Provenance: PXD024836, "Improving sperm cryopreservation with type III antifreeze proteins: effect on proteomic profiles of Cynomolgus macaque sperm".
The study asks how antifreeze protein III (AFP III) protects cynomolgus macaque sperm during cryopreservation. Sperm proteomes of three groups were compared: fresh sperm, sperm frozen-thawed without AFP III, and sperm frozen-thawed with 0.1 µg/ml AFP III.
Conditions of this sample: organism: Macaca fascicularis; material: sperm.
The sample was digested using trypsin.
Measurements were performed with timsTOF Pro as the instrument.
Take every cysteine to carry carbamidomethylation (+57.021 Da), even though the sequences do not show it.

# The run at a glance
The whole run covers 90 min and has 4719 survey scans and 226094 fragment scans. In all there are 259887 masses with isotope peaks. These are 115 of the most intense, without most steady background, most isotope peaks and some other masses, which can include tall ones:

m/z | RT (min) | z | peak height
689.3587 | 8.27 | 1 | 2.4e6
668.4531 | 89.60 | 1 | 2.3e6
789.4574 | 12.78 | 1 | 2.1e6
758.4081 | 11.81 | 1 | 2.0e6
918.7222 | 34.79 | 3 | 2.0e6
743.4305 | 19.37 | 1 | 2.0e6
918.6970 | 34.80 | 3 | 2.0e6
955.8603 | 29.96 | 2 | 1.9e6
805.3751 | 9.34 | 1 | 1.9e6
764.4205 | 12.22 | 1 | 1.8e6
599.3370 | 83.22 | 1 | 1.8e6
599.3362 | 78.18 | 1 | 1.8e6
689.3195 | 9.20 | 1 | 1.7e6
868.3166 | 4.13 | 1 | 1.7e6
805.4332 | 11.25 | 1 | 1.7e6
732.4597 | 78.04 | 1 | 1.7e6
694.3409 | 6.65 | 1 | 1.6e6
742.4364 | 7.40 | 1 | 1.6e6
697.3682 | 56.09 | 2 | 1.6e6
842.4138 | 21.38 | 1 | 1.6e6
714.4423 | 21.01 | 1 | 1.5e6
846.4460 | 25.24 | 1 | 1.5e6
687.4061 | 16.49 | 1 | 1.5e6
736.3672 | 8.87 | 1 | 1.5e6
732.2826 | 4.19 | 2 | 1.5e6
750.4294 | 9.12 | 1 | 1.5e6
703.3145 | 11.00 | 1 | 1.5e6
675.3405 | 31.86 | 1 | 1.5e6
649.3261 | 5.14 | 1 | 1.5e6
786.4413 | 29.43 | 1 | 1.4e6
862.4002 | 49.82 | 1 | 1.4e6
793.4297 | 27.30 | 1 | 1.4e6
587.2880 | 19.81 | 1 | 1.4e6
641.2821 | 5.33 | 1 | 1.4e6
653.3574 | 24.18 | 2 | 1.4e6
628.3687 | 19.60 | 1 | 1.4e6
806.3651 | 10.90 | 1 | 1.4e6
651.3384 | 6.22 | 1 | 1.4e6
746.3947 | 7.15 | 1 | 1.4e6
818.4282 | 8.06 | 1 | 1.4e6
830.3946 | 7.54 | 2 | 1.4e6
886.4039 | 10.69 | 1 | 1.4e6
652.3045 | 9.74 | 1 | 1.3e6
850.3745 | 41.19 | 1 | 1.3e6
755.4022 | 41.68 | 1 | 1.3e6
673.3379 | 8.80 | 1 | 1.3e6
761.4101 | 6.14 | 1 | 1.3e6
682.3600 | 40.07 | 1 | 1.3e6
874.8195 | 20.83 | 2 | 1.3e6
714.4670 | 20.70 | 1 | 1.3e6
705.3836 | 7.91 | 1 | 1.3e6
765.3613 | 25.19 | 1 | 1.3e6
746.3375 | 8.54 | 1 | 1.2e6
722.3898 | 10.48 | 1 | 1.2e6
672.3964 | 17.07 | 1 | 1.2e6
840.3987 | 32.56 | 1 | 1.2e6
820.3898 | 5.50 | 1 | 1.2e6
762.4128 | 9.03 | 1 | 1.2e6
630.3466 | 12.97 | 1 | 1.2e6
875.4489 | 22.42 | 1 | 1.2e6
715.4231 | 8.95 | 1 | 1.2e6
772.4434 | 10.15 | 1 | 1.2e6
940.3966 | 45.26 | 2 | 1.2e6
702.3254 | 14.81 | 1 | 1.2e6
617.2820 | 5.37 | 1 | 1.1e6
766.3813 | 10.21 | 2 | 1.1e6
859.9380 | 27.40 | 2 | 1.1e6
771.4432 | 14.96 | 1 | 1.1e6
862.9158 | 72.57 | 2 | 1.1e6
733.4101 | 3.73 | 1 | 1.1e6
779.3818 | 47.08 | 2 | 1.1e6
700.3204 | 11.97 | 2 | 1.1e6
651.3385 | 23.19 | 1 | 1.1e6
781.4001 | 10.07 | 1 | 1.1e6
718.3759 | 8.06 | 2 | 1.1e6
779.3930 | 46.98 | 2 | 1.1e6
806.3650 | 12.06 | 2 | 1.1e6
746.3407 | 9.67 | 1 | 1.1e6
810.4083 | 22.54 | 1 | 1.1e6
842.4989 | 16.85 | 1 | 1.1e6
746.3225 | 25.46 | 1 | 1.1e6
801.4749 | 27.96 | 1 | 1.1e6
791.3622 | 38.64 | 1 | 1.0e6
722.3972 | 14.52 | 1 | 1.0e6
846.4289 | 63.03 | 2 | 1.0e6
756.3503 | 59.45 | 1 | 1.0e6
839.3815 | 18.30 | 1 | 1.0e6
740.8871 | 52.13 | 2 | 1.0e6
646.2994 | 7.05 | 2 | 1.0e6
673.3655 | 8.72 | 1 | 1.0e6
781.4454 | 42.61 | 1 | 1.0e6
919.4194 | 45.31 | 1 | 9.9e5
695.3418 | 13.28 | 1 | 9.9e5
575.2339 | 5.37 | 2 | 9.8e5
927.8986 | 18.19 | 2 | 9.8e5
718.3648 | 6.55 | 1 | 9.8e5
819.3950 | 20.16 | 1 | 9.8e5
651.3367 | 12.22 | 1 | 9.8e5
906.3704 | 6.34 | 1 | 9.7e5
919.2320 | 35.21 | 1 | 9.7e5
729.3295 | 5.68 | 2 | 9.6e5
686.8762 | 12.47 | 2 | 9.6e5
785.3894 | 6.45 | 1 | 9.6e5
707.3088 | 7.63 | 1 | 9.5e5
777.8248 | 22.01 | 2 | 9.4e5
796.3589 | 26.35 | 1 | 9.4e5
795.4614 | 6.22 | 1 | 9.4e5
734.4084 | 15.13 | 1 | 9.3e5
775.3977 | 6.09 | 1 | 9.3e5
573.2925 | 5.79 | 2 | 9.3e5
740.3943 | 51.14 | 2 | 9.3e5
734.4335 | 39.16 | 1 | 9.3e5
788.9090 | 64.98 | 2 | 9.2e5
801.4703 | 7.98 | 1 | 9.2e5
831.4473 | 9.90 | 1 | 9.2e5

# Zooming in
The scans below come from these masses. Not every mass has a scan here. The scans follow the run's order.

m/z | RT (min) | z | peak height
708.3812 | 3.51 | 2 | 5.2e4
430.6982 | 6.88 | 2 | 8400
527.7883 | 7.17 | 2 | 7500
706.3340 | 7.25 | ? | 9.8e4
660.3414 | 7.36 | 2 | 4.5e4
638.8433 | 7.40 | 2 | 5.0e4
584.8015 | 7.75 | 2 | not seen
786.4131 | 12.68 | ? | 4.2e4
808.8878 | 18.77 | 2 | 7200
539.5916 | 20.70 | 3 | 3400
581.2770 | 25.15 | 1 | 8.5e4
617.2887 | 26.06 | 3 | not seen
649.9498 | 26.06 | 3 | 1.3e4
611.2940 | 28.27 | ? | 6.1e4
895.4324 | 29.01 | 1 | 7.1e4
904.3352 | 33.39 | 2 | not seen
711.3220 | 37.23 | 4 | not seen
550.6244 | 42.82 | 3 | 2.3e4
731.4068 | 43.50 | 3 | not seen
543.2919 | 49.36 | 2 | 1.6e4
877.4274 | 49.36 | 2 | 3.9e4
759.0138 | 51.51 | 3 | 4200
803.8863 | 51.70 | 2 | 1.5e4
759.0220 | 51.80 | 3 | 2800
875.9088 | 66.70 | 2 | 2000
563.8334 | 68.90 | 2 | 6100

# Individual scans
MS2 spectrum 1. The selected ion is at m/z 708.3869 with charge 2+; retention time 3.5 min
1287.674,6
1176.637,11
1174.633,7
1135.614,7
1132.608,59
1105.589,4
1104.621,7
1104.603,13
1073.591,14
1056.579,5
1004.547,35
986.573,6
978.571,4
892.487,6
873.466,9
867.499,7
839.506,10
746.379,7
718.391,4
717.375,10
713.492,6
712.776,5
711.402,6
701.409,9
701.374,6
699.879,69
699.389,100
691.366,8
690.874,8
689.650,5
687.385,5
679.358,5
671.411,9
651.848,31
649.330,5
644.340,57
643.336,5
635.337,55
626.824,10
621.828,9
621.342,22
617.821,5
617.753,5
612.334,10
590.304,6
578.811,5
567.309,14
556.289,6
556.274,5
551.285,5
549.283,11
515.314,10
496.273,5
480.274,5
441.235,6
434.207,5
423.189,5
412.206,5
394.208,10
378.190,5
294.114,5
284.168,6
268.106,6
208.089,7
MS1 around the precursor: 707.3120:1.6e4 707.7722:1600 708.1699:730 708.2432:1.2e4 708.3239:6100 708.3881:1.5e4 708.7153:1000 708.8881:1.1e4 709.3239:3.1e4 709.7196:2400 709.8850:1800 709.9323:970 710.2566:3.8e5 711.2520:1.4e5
Likeliest peptide: LQTSLRPAHQHK (very strong)
Peak labels: y2 284.17 | y4 549.28 | y6 717.38 | y7 873.47 | y8 986.57 | y9 1073.59 | y10 1174.63 | y11 2+ 651.85 | b8 867.50 | b9 1004.55 | b10 1132.61 | b11 2+ 635.34 | y9-NH3 1056.58 | y10-H2O 2+ 578.81 | y11-NH3 2+ 643.34 | b11-NH3 2+ 626.82 | a8 839.51 | a10 1104.62 | precursor-H2O 2+ 699.39 | precursor-NH3 2+ 699.88 | int. PAHQ 434.21

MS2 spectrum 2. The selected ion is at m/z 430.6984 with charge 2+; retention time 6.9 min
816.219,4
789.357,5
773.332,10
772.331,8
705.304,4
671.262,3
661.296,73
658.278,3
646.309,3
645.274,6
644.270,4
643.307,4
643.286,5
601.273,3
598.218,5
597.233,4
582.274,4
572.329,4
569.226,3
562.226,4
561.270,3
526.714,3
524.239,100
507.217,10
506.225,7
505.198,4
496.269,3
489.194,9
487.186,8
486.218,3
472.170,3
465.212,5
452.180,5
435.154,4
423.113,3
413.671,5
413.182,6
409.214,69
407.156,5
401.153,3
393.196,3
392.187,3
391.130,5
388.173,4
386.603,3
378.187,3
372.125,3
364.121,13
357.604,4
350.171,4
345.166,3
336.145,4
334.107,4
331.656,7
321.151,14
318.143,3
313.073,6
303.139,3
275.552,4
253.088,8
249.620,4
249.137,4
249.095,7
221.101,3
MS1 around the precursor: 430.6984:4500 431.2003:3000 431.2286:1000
Likeliest peptide: AQHDAYR (strong)
Peak labels: y3 409.21 | y4 524.24 | y5 661.30 | y6 789.36 | y2-NH3 321.15 | y3-NH3 392.19 | y4-NH3 507.22 | y5-H2O 643.29 | y5-NH3 644.27 | y6-NH3 772.33 | b4-NH3 435.15

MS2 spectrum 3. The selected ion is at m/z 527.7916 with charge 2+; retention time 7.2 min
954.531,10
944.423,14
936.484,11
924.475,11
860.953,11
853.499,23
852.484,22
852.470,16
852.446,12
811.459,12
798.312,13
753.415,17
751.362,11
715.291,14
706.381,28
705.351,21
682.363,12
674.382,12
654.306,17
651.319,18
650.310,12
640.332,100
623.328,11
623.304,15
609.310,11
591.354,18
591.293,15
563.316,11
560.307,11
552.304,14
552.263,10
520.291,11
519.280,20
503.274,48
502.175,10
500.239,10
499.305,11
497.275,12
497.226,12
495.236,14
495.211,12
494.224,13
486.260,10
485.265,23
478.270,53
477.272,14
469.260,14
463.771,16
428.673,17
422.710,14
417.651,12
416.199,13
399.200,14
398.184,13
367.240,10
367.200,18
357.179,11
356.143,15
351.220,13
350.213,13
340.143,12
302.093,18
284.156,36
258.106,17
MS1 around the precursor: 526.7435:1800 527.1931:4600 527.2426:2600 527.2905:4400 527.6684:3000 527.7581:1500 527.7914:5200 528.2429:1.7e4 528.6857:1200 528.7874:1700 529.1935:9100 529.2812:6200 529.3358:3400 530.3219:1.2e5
Likeliest peptide: TTVIHQLDK (very strong)
Peak labels: y4 503.27 | y5 640.33 | y6 753.42 | y7 852.48 | y8 2+ 477.27 | b5 552.30 | y4-H2O 485.27 | y5-NH3 623.30 | b3-H2O 284.16 | precursor-NH3 2+ 519.28 | int. VIH 350.21 | int. VIHQ 478.27

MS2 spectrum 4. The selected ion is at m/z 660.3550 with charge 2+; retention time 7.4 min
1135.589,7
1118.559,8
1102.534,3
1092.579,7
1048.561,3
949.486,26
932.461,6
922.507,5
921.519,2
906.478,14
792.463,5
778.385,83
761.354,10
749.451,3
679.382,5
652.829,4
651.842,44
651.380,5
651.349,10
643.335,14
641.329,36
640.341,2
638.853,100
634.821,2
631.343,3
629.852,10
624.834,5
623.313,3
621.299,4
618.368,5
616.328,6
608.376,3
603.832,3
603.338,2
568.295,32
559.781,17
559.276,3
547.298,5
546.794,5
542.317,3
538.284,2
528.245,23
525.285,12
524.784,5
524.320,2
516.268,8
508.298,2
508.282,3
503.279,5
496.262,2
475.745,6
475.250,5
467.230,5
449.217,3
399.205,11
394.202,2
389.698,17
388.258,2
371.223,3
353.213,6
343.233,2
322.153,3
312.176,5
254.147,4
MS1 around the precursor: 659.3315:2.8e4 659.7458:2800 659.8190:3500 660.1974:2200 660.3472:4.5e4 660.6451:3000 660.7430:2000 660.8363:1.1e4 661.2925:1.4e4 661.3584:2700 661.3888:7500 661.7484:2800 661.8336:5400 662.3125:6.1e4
Likeliest peptide: ALSVK(+43.01)HLESHR (strong)
Peak labels: y2 312.18 | y3 399.21 | y4 528.25 | y5 641.33 | y6 778.39 | y6 2+ 389.70 | y7 949.49 | y7 2+ 475.25 | y8 1048.56 | y8 2+ 524.78 | y9 1135.59 | y9 2+ 568.30 | y10 2+ 624.83 | b4 371.22 | b5 542.32 | b6 679.38 | b7 792.46 | b8 921.52 | y5-H2O 623.31 | y6-NH3 761.35 | y7-NH3 932.46 | y8-NH3 2+ 516.27 | y9-NH3 1118.56 | y9-NH3 2+ 559.78 | y10-NH3 2+ 616.33 | b3-H2O 254.15 | b4-H2O 353.21 | b5-H2O 524.32 | b9-NH3 2+ 496.26 | a4 343.23 | precursor-H2O 2+ 651.35 | precursor-NH3 2+ 651.84

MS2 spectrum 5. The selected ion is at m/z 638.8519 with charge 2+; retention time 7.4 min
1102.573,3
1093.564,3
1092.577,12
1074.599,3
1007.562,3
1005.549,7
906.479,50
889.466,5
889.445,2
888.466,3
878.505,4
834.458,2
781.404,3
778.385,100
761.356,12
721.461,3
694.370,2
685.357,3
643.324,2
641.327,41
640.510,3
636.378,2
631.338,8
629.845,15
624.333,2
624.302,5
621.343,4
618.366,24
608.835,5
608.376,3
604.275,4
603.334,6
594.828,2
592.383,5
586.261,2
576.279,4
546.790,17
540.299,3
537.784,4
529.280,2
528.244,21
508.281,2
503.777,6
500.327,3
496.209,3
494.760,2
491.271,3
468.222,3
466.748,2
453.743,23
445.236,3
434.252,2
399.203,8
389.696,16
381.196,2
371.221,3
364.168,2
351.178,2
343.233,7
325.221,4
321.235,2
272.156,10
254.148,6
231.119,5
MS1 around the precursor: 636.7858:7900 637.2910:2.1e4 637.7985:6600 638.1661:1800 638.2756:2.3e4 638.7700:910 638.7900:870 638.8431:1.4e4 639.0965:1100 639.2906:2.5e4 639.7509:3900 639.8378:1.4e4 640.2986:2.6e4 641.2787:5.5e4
Relative to scan 4, the neutral mass is about 43.01 Da lighter. Shared peaks include scan 4's b4, y3, y4, y5, y6 and y6 2+. Moved by the same mass, divided by the ion's charge: that scan's b6 to 636.38, b8 to 878.51, y7 to 906.48, y7 2+ to 453.74, y8 to 1005.55.
Likeliest peptide: ALSVKHLESHR (very strong)
Peak labels: y3 399.20 | y4 528.24 | y5 641.33 | y6 778.39 | y6 2+ 389.70 | y7 906.48 | y7 2+ 453.74 | y8 1005.55 | y9 1092.58 | y9 2+ 546.79 | y10 2+ 603.33 | b3 272.16 | b4 371.22 | b6 636.38 | b8 878.51 | b10 1102.57 | y3-H2O 381.20 | y5-NH3 624.30 | y6-NH3 761.36 | y7-H2O 888.47 | y7-NH3 889.45 | y7-NH3 2+ 445.24 | y8-NH3 2+ 494.76 | y9-H2O 2+ 537.78 | y10-NH3 2+ 594.83 | b3-H2O 254.15 | b6-H2O 618.37 | a6 608.38 | a10 1074.60 | precursor-H2O 2+ 629.85 | int. KHLE 508.28

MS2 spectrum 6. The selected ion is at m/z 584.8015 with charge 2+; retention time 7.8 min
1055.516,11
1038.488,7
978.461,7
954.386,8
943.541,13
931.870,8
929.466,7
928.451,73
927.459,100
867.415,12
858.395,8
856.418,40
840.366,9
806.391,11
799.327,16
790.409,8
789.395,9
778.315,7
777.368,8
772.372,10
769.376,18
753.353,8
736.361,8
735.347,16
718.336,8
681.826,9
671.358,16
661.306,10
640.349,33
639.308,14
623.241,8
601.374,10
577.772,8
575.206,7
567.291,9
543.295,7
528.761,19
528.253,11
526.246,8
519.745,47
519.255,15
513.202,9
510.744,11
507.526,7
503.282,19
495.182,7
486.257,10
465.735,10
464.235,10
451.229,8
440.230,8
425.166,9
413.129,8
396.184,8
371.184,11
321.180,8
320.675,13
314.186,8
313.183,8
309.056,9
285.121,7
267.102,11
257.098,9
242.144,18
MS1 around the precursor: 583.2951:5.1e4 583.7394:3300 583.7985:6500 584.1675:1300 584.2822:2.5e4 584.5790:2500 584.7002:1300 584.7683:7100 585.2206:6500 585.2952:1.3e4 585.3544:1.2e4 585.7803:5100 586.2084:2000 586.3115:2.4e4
Likeliest peptide: IQASEHSLQR (very strong)
Peak labels: y4 503.28 | y5 640.35 | y5 2+ 320.68 | y6 769.38 | y7 856.42 | y8 927.46 | y8 2+ 464.24 | y9 1055.52 | y9 2+ 528.25 | b2 242.14 | b3 313.18 | b7 753.35 | y4-NH3 486.26 | y9-NH3 1038.49 | y9-H2O 2+ 519.26 | y9-NH3 2+ 519.75 | b7-H2O 735.35

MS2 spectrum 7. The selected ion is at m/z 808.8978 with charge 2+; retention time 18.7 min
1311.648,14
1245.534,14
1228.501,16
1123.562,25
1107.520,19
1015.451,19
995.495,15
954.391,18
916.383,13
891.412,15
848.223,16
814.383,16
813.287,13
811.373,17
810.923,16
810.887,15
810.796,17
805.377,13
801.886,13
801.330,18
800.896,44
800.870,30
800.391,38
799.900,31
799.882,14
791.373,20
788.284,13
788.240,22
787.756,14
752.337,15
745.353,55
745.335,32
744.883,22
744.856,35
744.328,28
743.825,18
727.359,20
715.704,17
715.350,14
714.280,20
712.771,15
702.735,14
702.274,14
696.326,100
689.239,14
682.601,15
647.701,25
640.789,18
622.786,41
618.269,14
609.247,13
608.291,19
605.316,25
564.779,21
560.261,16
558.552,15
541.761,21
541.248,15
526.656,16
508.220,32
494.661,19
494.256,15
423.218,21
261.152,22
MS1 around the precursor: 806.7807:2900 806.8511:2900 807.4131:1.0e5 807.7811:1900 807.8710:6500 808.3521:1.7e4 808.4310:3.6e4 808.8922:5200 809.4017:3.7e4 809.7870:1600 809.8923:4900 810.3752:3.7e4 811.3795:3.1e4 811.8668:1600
Likeliest peptide: KPHMQTYEIDLNK (very strong)
Peak labels: y2 261.15 | y8 995.50 | y9 1123.56 | y11 2+ 696.33 | y12 2+ 744.86 | b4 494.26 | b8 1015.45 | b9 2+ 564.78 | precursor-H2O 2+ 799.90 | precursor-NH3 2+ 800.39 | y12 2+ isotope 745.35 | precursor-NH3 2+ isotope 800.90

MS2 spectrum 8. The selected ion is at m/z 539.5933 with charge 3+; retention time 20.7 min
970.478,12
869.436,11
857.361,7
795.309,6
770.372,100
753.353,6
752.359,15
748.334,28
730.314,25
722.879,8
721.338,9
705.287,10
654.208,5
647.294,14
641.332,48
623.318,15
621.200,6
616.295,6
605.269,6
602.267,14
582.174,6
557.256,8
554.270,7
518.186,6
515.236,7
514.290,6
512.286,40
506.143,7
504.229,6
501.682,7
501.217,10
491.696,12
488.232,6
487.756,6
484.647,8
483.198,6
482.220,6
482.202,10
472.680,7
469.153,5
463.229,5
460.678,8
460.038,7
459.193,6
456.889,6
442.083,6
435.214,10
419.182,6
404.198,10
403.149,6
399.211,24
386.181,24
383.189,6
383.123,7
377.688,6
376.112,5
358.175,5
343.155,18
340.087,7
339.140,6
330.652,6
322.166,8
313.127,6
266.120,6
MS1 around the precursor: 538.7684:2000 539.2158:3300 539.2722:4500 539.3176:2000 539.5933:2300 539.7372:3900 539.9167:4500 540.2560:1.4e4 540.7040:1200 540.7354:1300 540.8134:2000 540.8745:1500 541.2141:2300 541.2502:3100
Likeliest peptide: TFHFNTVEEIHSR (very strong)
Peak labels: y3 399.21 | y4 512.29 | y5 641.33 | y6 770.37 | y7 869.44 | y8 970.48 | y10 2+ 616.30 | y11 3+ 456.89 | b3 386.18 | b5 647.29 | b6 748.33 | y5-H2O 623.32 | y6-H2O 752.36 | y6-NH3 753.35 | b4-H2O 515.24 | b6-H2O 730.31

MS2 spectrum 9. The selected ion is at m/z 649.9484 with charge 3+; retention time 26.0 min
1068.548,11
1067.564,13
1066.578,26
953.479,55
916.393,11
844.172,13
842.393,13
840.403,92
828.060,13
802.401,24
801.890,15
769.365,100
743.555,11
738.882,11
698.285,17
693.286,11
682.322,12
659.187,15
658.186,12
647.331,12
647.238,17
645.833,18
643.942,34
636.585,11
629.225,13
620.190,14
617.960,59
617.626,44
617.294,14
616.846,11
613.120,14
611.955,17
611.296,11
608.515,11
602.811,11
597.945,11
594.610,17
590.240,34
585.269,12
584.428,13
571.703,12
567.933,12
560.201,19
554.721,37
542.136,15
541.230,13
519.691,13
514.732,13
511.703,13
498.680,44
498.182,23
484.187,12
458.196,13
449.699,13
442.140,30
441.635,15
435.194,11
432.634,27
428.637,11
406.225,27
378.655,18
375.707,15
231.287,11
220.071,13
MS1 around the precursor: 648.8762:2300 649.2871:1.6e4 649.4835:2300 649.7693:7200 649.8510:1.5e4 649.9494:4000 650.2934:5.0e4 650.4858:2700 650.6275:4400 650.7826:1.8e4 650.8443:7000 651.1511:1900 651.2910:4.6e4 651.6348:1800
Likeliest peptide: S(+79.97)CKSDSHLLASFETGTK (weak); or SCKS(+79.97)DSHLLASFETGTK (very weak)
Positional isomers that this scan does not fully resolve.
Peak labels, assuming the first: y4 406.23 | y7 769.37 | y8 840.40 | y9 953.48 | y10 1066.58 | y12 2+ 645.83 | b5 658.19 | b7 2+ 441.64 | b8 2+ 498.18 | b9 2+ 554.72 | b10 2+ 590.24 | y15-H2O 2+ 801.89 | y15-NH3 2+ 802.40 | b5-H3PO4 560.20 | b6-H3PO4 647.24 | b7-H2O 2+ 432.63 | b12-H2O 2+ 698.29 | precursor-H3PO4 3+ 617.29 | precursor-H2O 3+ 643.94

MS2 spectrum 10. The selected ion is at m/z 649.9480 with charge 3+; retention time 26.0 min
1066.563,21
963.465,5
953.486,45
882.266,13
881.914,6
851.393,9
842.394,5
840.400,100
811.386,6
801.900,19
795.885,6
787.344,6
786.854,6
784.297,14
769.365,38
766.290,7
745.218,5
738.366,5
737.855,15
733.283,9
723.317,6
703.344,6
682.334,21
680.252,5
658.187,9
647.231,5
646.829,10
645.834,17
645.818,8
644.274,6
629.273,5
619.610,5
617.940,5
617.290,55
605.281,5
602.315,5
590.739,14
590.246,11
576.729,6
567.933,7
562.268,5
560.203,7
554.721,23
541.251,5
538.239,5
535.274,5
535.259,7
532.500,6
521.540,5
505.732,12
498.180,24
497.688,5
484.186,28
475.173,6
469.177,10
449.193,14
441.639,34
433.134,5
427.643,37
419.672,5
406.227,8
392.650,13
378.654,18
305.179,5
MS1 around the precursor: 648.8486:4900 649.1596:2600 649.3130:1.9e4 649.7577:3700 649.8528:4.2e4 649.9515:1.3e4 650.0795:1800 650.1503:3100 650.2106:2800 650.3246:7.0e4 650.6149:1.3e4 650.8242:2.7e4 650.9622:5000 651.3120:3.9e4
Likeliest peptide: SCKS(+79.97)DSHLLASFETGTK (very strong)
Peak labels: y3 305.18 | y4 406.23 | y5 535.27 | y6 682.33 | y7 769.37 | y8 840.40 | y9 953.49 | y10 1066.56 | y11 2+ 602.32 | y12 2+ 645.83 | y13 2+ 703.34 | y14 2+ 786.85 | b5 658.19 | b6 745.22 | b7 882.27 | b7 2+ 441.64 | b8 2+ 498.18 | b9 2+ 554.72 | b10 2+ 590.25 | y14-H3PO4 2+ 737.86 | y15-H3PO4 2+ 801.90 | y15-NH3 2+ 842.39 | y16-H3PO4 2+ 881.91 | b5-H3PO4 560.20 | b6-H3PO4 647.23 | b7-H3PO4 784.30 | b7-H3PO4 2+ 392.65 | b7-NH3 2+ 433.13 | b8-H3PO4 2+ 449.19 | b9-H3PO4 2+ 505.73 | b10-H3PO4 2+ 541.25 | precursor-H3PO4 3+ 617.29 | precursor-NH3 3+ 644.27

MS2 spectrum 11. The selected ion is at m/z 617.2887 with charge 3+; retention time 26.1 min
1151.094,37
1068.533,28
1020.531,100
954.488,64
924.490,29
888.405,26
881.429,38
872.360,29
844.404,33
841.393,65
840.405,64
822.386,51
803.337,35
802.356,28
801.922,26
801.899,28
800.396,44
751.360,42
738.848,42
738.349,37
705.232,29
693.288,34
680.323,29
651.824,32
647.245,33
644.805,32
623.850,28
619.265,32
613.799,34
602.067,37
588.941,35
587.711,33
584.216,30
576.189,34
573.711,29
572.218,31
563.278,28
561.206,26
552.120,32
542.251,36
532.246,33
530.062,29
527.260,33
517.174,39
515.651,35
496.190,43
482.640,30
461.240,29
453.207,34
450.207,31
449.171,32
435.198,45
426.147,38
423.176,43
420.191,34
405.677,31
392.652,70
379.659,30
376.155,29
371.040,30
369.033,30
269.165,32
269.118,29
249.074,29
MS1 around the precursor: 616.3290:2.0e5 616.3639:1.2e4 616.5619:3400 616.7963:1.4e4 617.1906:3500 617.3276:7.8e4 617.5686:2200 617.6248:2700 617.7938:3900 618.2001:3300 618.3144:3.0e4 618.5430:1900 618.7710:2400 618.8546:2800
Likeliest peptide: unknown

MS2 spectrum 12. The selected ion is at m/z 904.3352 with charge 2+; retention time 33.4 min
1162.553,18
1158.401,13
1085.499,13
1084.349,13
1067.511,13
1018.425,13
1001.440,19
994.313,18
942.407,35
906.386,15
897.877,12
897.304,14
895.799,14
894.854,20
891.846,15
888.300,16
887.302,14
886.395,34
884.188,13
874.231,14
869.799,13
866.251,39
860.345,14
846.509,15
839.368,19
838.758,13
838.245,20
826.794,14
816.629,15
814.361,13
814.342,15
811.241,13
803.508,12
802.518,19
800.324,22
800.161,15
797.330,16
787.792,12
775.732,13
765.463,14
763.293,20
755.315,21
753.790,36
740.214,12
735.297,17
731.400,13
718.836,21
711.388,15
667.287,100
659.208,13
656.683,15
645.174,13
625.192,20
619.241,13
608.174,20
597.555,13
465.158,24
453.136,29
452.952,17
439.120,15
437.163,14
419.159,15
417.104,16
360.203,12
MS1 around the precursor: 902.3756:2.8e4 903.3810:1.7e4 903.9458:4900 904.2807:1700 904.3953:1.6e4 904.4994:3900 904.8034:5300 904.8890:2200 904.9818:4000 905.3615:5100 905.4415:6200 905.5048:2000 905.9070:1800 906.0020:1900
Likeliest peptide: DGEYCDS(-18.01)GGAFCFQGR (moderate); or DGEYCD(-18.01)SGGAFCFQGR (very weak)
Positional isomers that this scan does not fully resolve.
Peak labels, assuming the first: y3 360.20 | y5 667.29 | y6 814.36 | y8 942.41 | y13 2+ 753.79 | b4 465.16 | b5 625.19 | b6 740.21 | b8 866.25 | b10 994.31 | y6-NH3 797.33 | a4 437.16

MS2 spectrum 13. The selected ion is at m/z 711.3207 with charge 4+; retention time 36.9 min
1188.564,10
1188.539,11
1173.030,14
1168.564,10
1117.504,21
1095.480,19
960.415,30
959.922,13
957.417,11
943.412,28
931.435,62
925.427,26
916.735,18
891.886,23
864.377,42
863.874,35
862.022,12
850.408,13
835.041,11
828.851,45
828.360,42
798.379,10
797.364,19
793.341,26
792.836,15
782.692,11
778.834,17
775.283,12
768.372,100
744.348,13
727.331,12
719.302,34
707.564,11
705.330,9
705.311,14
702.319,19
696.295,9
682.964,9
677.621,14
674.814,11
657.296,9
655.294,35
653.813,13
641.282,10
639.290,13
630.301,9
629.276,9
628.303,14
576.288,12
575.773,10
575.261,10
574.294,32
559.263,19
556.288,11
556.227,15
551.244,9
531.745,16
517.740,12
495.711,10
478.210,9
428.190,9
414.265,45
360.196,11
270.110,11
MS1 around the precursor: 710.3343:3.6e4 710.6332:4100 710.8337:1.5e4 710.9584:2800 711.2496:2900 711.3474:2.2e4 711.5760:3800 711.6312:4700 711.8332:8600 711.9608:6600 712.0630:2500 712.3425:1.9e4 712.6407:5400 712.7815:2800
Likeliest peptide: PNGASAGVAAQHSQCFAAWYGHCPGLK (strong)
Peak labels: y4 414.27 | y5 574.29 | y7 768.37 | y8 931.44 | y9 1117.50 | y9 2+ 559.26 | y10 1188.56 | y11 2+ 630.30 | y16 2+ 959.92 | y17 3+ 682.96 | y21 2+ 1173.03 | y23 3+ 835.04 | int. CPGL 428.19 | y16 2+ isotope 960.42

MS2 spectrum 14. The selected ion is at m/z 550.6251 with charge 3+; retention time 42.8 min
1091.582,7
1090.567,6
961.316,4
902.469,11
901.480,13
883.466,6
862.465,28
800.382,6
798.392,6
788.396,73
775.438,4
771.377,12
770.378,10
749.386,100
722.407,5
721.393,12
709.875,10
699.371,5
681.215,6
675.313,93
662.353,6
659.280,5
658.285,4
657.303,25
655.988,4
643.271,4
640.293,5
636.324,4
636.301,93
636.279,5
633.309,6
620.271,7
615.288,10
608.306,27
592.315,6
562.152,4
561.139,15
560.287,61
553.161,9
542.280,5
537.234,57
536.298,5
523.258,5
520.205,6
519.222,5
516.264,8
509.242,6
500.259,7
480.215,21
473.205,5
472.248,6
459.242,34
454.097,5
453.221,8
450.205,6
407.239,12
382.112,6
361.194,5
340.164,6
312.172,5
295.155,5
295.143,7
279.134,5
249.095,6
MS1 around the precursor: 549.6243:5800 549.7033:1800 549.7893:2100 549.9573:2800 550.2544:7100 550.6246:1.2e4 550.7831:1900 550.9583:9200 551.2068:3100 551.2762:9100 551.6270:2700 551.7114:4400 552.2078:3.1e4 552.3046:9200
Likeliest peptide: DVQHGVLLLDTFHR (very strong)
Peak labels: y2 312.17 | y3 459.24 | y4 560.29 | y5 675.31 | y6 788.40 | y7 901.48 | b4 480.22 | b5 537.23 | b6 636.30 | b7 749.39 | b8 862.47 | b10 1090.57 | y4-H2O 542.28 | y5-H2O 657.30 | y5-NH3 658.29 | y6-H2O 770.38 | y6-NH3 771.38 | y7-H2O 883.47 | y12-NH3 2+ 709.88 | b5-H2O 519.22 | b5-NH3 520.21 | a5 509.24 | a6 608.31 | a7 721.39 | int. HGVL 407.24

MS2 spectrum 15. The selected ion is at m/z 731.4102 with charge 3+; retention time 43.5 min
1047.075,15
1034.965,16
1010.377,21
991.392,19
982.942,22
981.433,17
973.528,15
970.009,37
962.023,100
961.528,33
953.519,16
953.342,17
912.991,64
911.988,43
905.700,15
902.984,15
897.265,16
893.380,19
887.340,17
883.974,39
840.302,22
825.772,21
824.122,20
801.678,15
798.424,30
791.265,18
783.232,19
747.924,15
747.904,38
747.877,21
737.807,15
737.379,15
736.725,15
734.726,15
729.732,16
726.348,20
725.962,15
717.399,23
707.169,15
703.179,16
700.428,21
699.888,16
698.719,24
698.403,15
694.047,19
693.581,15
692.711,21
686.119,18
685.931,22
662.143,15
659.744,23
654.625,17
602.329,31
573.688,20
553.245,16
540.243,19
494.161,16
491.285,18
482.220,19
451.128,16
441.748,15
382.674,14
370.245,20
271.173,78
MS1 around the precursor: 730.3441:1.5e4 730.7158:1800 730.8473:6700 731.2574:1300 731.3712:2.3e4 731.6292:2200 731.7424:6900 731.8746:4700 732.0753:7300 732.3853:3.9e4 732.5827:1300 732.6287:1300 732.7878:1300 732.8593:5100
Likeliest peptide: VK(+43.01)VGGLTPSLSEPHSTLVTVK (weak)
Peak labels: y9 2+ 491.29 | y14 2+ 747.90 | y15 2+ 798.42 | y18 2+ 911.99 | y19 2+ 961.53 | y20 2+ 1047.08 | b2 271.17 | b3 370.25 | b7 698.40 | b9 2+ 441.75 | y18-H2O 2+ 902.98

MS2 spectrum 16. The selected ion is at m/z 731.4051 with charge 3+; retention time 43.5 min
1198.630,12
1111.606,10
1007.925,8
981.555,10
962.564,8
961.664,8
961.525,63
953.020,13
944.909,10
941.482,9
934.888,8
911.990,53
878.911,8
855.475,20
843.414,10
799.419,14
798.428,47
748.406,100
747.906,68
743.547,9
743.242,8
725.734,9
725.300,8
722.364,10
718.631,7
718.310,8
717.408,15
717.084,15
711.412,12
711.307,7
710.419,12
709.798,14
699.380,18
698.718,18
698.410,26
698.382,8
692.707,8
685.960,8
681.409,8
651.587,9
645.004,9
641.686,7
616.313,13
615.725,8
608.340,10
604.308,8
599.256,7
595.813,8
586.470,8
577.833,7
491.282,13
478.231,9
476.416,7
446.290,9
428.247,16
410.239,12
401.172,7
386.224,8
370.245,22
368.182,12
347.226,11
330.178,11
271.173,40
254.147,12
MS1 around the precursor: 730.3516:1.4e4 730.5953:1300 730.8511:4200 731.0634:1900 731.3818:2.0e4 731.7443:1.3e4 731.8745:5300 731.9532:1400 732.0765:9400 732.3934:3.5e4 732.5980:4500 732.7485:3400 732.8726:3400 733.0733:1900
Likeliest peptide: VK(+43.01)VGGLTPSLSEPHSTLVTVK (weak)
Peak labels: y3 347.23 | y4 446.29 | y9 981.56 | y9 2+ 491.28 | y13 2+ 699.38 | y14 2+ 747.91 | y15 2+ 798.43 | y18 2+ 911.99 | y19 2+ 961.53 | y20 3+ 698.38 | b2 271.17 | b3 370.25 | b7 698.41 | y19-NH3 2+ 953.02 | b2-NH3 254.15 | b4-NH3 410.24 | precursor-NH3 3+ 725.73 | y20 3+ isotope 698.72 | y14 2+ isotope 748.41

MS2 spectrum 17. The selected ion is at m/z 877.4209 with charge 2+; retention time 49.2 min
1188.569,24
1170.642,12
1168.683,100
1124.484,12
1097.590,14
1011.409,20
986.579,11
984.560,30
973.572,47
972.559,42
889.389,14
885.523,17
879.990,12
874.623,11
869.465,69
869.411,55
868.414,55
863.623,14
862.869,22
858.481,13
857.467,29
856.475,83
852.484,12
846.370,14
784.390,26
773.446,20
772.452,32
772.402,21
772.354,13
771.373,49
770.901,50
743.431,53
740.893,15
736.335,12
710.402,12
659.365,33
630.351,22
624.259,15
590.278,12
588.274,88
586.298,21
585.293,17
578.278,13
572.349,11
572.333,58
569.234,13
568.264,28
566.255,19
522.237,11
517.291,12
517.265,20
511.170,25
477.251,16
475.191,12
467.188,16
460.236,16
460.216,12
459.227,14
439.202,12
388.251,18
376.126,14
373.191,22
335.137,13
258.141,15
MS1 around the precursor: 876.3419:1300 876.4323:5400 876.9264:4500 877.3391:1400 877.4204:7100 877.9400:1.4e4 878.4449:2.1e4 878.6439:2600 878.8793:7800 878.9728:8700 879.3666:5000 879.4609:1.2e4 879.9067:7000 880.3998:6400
Likeliest peptide: EHEDLCQVLLENVR (strong)
Peak labels: y4 517.27 | y5 630.35 | y6 743.43 | b4 511.17 | b5 624.26 | b8 1011.41 | b9 1124.48 | precursor-H2O 2+ 868.41

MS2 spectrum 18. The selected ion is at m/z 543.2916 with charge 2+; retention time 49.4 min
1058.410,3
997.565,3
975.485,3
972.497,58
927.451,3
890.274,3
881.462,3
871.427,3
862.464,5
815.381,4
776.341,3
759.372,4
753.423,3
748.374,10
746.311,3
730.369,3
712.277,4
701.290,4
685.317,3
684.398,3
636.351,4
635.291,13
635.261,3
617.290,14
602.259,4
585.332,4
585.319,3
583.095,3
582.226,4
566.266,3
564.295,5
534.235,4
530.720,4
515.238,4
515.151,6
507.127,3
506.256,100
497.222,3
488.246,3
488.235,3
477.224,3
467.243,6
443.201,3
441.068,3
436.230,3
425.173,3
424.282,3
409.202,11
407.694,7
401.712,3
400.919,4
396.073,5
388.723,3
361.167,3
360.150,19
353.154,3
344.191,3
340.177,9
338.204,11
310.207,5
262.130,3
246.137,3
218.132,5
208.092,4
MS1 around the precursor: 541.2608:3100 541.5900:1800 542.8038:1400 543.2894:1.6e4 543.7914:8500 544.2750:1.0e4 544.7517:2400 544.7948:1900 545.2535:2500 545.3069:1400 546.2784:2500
Likeliest peptide: LQ(-17.03)LLEPFDK (moderate)
Peak labels: y3 409.20 | y4 506.26 | y5 635.29 | y6 748.37 | y8 972.50 | b3 338.20 | y4-H2O 488.25 | y5-H2O 617.29 | y6-H2O 730.37 | b2-NH3 208.09 | a3 310.21 | int. PFD 360.15 | int. Q(-17.03)LLE 467.24

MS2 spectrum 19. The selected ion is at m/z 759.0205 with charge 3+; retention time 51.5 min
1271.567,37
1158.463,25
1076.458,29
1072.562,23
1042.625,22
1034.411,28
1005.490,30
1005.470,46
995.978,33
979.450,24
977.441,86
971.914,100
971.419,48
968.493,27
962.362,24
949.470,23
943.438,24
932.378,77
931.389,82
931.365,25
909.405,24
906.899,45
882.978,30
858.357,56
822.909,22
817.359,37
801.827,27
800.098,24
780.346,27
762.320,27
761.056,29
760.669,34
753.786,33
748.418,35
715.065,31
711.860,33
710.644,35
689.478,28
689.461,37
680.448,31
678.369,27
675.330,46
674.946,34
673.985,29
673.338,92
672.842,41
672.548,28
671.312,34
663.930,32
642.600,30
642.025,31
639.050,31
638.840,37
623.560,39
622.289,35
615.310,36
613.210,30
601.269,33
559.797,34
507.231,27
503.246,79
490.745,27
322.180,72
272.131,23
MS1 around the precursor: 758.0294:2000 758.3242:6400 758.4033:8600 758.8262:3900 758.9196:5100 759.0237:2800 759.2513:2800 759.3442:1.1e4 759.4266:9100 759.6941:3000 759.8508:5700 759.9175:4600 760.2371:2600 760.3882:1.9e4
Likeliest peptide: RDAYYFDPEIPKDDLDFR (strong)
Peak labels: y2 322.18 | y6 780.35 | y8 1005.49 | y8 2+ 503.25 | y9 2+ 559.80 | y11 2+ 672.84 | b2 272.13 | b7 931.39 | b16 2+ 977.44 | y10-H2O 2+ 615.31

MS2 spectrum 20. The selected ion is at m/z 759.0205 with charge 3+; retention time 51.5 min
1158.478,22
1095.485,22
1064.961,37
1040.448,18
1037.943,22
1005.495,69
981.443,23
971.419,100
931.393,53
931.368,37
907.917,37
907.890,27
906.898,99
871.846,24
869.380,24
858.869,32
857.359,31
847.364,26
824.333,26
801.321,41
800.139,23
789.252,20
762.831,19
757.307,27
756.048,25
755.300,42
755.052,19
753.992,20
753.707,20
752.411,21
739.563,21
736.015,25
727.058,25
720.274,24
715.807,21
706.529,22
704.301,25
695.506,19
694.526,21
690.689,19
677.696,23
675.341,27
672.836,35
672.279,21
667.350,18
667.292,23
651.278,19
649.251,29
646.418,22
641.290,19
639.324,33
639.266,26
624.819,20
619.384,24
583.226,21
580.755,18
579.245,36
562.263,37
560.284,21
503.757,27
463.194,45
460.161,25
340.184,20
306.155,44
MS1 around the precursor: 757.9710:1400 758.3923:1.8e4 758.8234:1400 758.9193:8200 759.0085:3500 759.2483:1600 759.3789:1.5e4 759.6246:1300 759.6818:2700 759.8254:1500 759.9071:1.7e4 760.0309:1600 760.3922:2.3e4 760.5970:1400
Same precursor as scan 19 and at about the same time. Recurring here: that scan's b7, y8 and y11 2+.
Likeliest peptide: RDAYYFDPEIPKDDLDFR (weak)
Peak labels: y8 1005.50 | y11 2+ 672.84 | b7 931.39 | b9 2+ 579.25 | b5-H2O 651.28

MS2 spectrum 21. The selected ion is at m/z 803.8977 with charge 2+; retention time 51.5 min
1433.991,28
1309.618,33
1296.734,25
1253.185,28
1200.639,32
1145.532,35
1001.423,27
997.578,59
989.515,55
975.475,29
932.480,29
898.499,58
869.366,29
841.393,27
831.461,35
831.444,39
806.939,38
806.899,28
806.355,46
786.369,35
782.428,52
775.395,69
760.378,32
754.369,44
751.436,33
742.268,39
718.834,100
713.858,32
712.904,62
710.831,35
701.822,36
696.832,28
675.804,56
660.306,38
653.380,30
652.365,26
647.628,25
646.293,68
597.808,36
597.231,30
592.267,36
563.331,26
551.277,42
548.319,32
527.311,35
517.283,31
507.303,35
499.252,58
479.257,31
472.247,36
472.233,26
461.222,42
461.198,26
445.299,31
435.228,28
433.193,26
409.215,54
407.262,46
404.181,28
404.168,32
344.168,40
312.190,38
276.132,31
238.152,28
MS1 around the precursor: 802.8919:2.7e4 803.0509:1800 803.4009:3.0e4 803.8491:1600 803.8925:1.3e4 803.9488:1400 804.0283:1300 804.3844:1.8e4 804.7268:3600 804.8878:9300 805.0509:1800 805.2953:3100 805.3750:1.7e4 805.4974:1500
Likeliest peptide: GIQN(+0.98)GFGTHTWFLK (very weak); or GLQN(+0.98)GFGTHTWFLK (very weak)
Leucine and isoleucine cannot be told apart here.
Peak labels, assuming the first: y3 407.26 | y6 831.44 | y7 932.48 | y8 989.52 | y13 2+ 775.40

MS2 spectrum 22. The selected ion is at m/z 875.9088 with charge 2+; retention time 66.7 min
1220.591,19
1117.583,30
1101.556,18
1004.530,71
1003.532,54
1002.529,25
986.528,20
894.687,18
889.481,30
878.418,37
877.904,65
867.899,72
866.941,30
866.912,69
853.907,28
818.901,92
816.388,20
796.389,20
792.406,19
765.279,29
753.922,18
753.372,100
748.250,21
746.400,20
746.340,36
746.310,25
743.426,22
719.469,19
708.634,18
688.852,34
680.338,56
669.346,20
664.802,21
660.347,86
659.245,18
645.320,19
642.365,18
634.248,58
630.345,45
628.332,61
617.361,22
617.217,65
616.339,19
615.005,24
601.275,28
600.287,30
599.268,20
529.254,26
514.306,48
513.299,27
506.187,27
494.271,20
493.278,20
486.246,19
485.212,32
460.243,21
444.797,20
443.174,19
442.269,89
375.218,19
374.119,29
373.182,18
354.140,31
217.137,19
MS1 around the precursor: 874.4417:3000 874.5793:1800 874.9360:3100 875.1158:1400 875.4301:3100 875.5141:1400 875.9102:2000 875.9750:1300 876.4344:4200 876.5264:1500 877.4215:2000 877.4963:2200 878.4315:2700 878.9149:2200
Likeliest peptide: QDFDQMLQEIQEVK (strong)
Peak labels: y3 375.22 | y8 986.53 | y9 1117.58 | b4 506.19 | b5 634.25 | b6 765.28 | y4-NH3 486.25 | b5-NH3 617.22 | b6-NH3 748.25 | precursor-H2O 2+ 866.91

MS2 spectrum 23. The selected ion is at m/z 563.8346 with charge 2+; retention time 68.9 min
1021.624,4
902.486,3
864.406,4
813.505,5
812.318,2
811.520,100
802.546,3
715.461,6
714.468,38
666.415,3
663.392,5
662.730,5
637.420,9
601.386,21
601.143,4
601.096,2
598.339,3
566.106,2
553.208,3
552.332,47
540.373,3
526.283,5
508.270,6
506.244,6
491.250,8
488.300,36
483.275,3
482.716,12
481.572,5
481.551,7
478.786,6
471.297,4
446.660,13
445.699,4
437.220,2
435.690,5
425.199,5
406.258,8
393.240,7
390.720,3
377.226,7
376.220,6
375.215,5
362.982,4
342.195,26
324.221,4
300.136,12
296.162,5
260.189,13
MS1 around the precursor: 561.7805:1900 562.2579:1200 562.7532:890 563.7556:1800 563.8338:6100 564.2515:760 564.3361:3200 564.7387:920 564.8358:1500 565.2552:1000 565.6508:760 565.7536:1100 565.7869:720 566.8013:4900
Likeliest peptide: DSIPLLLDLK (strong)
Peak labels: y4 488.30 | y5 601.39 | y6 714.47 | y7 811.52 | b5 526.28 | b5-H2O 508.27 | int. PLLLD 552.33

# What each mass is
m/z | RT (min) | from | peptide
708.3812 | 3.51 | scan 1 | LQTSLRPAHQHK
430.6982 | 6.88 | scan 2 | AQHDAYR
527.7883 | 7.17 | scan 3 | TTVIHQLDK
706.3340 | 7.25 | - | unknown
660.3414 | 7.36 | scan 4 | ALSVK(+43.01)HLESHR
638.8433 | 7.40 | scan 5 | ALSVKHLESHR
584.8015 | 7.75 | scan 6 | IQASEHSLQR
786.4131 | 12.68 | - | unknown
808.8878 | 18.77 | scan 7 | KPHMQTYEIDLNK
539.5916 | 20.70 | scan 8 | TFHFNTVEEIHSR
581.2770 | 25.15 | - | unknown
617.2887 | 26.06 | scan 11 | unknown
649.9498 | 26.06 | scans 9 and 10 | SCKS(+79.97)DSHLLASFETGTK
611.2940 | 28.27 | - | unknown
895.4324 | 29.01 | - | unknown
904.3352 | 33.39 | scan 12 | DGEYCDS(-18.01)GGAFCFQGR (site uncertain)
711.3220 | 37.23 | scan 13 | PNGASAGVAAQHSQCFAAWYGHCPGLK
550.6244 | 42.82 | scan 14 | DVQHGVLLLDTFHR
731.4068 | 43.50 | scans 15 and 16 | VK(+43.01)VGGLTPSLSEPHSTLVTVK (only a guess)
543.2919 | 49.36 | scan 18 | LQ(-17.03)LLEPFDK (uncertain)
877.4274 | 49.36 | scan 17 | EHEDLCQVLLENVR
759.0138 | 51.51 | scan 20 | RDAYYFDPEIPKDDLDFR (uncertain)
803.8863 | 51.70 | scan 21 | GIQN(+0.98)GFGTHTWFLK (only a guess)
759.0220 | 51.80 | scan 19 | RDAYYFDPEIPKDDLDFR
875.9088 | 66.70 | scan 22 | QDFDQMLQEIQEVK
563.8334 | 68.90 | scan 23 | DSIPLLLDLK